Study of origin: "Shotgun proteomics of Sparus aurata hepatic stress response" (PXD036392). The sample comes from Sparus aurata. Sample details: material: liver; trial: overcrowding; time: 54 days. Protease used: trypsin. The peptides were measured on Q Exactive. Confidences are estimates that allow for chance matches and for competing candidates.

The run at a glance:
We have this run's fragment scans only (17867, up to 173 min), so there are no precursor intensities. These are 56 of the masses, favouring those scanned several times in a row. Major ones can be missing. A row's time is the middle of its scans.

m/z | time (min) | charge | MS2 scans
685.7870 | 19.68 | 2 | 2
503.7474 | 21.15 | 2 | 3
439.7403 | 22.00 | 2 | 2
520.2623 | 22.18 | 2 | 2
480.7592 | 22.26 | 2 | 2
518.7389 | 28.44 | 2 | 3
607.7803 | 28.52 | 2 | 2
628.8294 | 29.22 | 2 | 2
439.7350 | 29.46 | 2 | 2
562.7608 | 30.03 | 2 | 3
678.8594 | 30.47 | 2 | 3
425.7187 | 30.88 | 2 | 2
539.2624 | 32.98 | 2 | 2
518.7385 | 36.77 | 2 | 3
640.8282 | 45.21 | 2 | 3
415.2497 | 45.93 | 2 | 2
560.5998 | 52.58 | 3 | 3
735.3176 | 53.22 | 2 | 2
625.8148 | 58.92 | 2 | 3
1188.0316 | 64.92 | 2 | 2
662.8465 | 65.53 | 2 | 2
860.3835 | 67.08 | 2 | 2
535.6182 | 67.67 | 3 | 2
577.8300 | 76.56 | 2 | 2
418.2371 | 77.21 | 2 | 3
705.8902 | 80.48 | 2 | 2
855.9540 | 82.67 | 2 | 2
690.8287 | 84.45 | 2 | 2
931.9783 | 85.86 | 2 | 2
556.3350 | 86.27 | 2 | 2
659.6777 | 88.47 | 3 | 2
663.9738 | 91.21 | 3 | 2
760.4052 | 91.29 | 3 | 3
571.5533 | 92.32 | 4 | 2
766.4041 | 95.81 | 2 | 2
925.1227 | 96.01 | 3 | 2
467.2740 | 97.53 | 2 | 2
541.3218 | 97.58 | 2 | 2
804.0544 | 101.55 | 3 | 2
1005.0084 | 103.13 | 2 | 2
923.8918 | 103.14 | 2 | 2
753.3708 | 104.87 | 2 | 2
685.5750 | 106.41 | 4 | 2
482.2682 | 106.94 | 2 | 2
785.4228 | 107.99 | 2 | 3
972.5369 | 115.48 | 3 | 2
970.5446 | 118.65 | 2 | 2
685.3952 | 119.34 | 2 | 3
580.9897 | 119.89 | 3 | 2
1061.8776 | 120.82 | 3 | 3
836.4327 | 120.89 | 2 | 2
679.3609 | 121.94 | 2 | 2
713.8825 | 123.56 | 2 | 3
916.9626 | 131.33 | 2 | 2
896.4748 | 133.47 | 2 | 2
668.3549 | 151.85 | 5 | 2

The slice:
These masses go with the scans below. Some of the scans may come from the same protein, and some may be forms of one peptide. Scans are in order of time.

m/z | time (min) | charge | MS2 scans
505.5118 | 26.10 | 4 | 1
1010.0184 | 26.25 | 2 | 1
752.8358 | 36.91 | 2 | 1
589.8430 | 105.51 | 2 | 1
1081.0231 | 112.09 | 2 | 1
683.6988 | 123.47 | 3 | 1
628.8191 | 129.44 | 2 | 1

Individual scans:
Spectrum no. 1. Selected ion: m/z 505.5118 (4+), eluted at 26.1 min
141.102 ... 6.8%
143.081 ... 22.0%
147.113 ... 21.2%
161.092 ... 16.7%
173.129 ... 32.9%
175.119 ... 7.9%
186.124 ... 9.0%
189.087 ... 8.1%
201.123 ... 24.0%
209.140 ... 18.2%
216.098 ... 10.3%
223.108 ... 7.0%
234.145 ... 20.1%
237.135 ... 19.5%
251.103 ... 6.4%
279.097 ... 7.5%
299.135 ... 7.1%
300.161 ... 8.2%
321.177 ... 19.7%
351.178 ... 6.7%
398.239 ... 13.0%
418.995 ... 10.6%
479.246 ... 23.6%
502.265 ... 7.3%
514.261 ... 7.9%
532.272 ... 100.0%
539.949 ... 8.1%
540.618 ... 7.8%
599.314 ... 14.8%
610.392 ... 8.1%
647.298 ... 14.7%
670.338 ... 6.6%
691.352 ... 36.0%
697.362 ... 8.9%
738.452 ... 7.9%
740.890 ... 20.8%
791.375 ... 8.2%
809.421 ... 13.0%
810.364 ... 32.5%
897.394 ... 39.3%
Assignments: {"691.352": "y14 2+", "479.246": "y5", "147.113": "y1", "740.890": "y15 2+", "234.145": "y2", "321.177": "y3", "161.092": "y3 2+", "809.421": "y16 2+", "216.098": "GAS internal", "189.087": "b2", "539.949": "y16 3+", "351.178": "NVH internal"}
Peptide call: STNVHVYSRPGASAISASSK (prob. 0.90)
Protein: Catalase (CAT, M9P0A8)
Probable second peptide in the scan: LSYDPSNSK (2+), giving b2 201.123, y5 532.272, y6 647.298, y7 810.364, y8 897.394

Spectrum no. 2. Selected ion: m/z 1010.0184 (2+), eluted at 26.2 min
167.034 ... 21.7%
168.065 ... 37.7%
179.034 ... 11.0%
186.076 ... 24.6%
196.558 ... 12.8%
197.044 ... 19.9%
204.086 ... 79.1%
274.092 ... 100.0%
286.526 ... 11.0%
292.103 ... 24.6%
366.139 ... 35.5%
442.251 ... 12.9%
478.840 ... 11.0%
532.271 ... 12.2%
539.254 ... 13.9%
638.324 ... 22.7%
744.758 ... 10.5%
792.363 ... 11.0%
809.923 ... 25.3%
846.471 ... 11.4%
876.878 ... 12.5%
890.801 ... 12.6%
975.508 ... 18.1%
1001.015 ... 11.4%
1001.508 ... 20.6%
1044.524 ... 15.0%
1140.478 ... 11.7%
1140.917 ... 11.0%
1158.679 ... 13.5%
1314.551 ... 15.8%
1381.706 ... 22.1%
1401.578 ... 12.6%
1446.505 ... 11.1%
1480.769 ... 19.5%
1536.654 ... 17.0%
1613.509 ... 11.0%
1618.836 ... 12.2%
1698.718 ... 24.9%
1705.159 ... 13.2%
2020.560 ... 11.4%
Assignments: {"638.324": "b6", "1381.706": "y14", "1001.508": "precursor-NH3 2+", "1480.769": "y15", "975.508": "y11", "1044.524": "b9", "539.254": "b5", "1001.015": "precursor-H2O 2+"}
Peptide call: STNVHVYSRPGASAISASSK (prob. 0.60)
Protein: Catalase (CAT, M9P0A8), if the peptide is right

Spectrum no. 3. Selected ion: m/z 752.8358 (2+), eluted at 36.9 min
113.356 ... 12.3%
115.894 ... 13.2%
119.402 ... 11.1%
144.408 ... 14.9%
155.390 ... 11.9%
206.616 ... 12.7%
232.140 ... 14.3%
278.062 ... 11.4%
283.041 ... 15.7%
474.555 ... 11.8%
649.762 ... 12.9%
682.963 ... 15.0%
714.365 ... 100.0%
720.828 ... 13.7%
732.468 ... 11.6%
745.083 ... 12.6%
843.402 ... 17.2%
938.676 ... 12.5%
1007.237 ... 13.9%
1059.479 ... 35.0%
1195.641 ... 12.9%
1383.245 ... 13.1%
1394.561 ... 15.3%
Assignments: {"714.365": "y6", "1059.479": "y9", "843.402": "y7", "232.140": "y2"}
Peptide call: TSEQSEEPAQWGR (prob. 0.90)
Protein: 7-dehydrocholesterol reductase (DHCR7, A0A671TZ88)

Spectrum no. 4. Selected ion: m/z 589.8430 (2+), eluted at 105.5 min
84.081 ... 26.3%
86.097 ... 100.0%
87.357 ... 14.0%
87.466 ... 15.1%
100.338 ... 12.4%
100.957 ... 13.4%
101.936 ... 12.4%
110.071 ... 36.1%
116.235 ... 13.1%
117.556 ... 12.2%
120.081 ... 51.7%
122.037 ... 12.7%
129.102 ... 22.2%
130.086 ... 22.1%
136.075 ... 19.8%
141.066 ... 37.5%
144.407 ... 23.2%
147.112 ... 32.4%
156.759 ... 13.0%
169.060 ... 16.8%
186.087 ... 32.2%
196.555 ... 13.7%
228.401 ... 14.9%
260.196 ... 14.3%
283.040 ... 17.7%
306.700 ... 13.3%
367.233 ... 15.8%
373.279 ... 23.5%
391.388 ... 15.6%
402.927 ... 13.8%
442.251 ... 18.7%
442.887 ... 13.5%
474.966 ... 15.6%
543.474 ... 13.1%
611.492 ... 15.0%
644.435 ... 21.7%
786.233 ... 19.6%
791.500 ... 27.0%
Assignments: {"86.097": "imm. L/I", "120.081": "imm. F", "147.112": "y1", "186.087": "b2", "791.500": "y7", "84.081": "imm. K-NH3", "373.279": "y3", "129.102": "y1-H2O", "130.086": "y1-NH3", "644.435": "y6", "169.060": "b2-NH3", "260.196": "y2"}
Peptide call: ANTTFSLALLK (prob. 0.99)
Protein: Serpin B6 (LOC115569725, A0A671Z2S5)

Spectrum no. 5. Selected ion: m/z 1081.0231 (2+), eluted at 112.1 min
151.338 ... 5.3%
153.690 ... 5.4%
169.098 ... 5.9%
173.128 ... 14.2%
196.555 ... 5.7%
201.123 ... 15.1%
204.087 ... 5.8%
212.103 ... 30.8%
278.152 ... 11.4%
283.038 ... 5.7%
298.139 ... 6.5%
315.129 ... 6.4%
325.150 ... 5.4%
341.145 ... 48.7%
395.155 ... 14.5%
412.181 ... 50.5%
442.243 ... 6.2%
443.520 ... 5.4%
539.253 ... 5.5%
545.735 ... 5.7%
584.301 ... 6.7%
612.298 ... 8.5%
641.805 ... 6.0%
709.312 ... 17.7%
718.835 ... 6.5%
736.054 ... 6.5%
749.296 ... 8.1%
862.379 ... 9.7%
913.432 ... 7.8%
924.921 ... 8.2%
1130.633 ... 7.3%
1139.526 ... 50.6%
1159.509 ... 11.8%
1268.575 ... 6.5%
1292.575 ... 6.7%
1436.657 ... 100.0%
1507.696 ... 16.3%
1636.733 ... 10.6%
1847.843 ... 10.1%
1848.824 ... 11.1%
Assignments: {"1436.657": "y12", "1139.526": "y9", "412.181": "PNEA internal", "341.145": "PNE internal", "212.103": "PN internal", "1507.696": "y13", "201.123": "b2", "173.128": "a2", "278.152": "y2", "1636.733": "y14", "1847.843": "y16", "749.296": "PETYEE internal", "913.432": "y7", "1268.575": "y10", "718.835": "y12 2+", "298.139": "EAP internal", "315.129": "NEA internal", "169.098": "AP internal"}
Peptide call: SLIPNEAPAEPETYEEIMK (prob. 0.99)
Protein: Aromatic-L-amino-acid decarboxylase (DDC, A0A671XEJ5)

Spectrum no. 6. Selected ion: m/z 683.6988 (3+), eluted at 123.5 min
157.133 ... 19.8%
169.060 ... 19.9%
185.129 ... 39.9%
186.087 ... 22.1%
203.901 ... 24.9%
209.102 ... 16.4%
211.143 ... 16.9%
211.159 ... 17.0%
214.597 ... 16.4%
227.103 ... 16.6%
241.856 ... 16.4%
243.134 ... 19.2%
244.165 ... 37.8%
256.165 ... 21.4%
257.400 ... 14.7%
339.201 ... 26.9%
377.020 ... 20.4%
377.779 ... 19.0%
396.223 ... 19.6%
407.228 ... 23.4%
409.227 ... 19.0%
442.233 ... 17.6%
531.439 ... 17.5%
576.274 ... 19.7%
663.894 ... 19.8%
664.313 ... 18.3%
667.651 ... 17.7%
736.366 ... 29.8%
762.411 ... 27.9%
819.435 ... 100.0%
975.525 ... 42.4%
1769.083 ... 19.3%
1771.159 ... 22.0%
Assignments: {"819.435": "y8", "975.525": "y10", "185.129": "b2", "244.165": "y2", "736.366": "b7", "762.411": "y7", "339.201": "PIQ internal", "407.228": "y3", "186.087": "QG internal", "256.165": "b3", "157.133": "a2", "396.223": "PIQG internal", "211.143": "PI internal", "227.103": "EP internal"}
Peptide call: IAAFFGEPIQGVGGAVQYPK (prob. 0.90)
Protein: Alanine--glyoxylate aminotransferase 2, mitochondrial (AGXT2, A0A671W0F8)

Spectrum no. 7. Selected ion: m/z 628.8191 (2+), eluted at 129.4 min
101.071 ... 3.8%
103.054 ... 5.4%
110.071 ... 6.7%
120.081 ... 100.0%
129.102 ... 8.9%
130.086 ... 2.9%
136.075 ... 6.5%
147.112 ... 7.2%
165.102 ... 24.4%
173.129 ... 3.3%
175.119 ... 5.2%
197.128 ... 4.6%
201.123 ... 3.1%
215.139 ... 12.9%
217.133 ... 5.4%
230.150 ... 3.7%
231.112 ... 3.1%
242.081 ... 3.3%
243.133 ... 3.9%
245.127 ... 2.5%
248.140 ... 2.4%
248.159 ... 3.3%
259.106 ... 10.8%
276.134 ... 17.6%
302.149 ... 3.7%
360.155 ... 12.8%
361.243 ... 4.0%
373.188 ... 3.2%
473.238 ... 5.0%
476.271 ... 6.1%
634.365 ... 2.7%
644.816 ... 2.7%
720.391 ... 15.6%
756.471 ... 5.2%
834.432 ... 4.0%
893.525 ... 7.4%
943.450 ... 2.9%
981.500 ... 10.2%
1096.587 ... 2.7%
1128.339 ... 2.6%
Assignments: {"120.081": "imm. F", "276.134": "b2", "720.391": "y6", "215.139": "LT internal", "360.155": "PFD internal", "259.106": "b2-NH3", "981.500": "y8", "129.102": "y1-H2O", "147.112": "y1", "476.271": "y4", "217.133": "PF-CO internal", "473.238": "PFDL internal", "197.128": "LT-H2O internal", "361.243": "y3", "834.432": "y7", "101.071": "imm. Q", "230.150": "y2-H2O", "248.159": "y2", "130.086": "y1-NH3", "245.127": "PF internal", "248.140": "a2"}
Peptide call: FQFNPFDLTK (prob. 0.99)
Protein: Catalase (CAT, M9P0A8)

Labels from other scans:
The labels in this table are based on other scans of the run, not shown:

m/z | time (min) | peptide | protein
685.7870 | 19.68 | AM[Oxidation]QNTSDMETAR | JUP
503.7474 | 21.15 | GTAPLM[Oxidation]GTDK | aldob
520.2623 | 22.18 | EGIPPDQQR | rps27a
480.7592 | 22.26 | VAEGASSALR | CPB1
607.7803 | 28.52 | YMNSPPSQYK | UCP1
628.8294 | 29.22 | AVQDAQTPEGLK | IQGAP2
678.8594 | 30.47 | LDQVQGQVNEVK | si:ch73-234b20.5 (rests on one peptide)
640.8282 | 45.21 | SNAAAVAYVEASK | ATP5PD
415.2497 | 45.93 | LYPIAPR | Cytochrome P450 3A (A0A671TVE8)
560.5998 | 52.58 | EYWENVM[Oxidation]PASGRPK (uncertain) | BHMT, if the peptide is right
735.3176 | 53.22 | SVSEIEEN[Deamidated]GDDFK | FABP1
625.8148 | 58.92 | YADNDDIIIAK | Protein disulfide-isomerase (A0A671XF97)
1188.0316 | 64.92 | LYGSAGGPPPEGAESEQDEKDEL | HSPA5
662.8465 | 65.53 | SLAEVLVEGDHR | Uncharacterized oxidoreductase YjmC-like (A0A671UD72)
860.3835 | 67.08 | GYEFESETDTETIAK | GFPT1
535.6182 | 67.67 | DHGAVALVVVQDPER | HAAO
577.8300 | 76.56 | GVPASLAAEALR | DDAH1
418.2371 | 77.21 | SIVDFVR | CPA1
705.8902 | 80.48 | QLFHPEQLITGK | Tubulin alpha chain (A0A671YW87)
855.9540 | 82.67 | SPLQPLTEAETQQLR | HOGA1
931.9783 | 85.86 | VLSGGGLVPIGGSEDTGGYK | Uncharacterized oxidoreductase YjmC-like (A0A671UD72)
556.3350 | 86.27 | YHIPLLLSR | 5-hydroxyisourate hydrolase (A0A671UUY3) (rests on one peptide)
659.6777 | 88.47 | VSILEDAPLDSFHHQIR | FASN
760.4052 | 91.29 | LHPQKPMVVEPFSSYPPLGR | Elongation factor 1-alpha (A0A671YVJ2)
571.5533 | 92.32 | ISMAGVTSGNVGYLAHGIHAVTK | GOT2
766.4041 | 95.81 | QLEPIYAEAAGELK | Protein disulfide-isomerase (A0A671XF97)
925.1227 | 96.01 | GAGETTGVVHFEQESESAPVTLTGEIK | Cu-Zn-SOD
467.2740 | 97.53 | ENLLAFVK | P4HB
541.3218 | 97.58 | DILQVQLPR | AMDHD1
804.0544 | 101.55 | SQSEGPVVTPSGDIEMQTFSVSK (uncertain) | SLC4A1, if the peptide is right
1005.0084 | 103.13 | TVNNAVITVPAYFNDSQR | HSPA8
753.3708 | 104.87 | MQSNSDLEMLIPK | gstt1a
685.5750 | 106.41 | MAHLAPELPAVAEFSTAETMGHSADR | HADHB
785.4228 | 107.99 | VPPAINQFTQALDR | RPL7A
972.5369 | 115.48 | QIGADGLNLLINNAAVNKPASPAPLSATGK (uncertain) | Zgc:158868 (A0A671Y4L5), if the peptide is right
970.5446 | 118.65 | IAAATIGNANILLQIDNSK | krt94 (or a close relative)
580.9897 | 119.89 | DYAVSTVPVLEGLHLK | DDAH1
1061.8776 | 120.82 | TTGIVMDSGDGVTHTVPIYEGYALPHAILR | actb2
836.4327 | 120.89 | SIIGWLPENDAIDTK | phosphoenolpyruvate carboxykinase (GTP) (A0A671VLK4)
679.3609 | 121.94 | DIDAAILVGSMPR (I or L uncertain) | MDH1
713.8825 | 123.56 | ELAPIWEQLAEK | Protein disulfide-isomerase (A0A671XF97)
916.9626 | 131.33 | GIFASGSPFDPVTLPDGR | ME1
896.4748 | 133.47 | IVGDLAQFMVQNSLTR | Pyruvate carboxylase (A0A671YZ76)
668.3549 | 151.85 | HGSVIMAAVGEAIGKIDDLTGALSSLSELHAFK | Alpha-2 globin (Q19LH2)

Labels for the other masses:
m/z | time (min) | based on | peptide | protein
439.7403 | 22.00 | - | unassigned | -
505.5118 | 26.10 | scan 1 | STNVHVYSRPGASAISASSK | CAT
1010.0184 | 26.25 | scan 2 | STNVHVYSRPGASAISASSK (uncertain) | CAT, if the peptide is right
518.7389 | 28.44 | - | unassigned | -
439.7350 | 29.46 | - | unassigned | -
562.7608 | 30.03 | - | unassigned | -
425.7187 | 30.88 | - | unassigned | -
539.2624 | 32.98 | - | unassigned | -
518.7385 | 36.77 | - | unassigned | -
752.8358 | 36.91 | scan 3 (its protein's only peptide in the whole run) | TSEQSEEPAQWGR | DHCR7 (rests on one peptide)
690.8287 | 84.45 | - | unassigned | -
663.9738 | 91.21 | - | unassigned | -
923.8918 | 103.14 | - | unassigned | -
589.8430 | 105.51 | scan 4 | ANTTFSLALLK | Serpin B6 (A0A671Z2S5)
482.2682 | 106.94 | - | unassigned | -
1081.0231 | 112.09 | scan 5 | SLIPNEAPAEPETYEEIMK | DDC
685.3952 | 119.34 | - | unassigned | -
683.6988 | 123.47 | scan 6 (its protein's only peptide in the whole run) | IAAFFGEPIQGVGGAVQYPK | AGXT2 (rests on one peptide)
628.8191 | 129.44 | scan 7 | FQFNPFDLTK | CAT

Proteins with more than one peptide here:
- Scans 1 and 7: 2 peptides of Catalase (CAT, M9P0A8). These scans cover residues 292-301 and 509-528 of its 529 residues. Scan 2 may belong here too.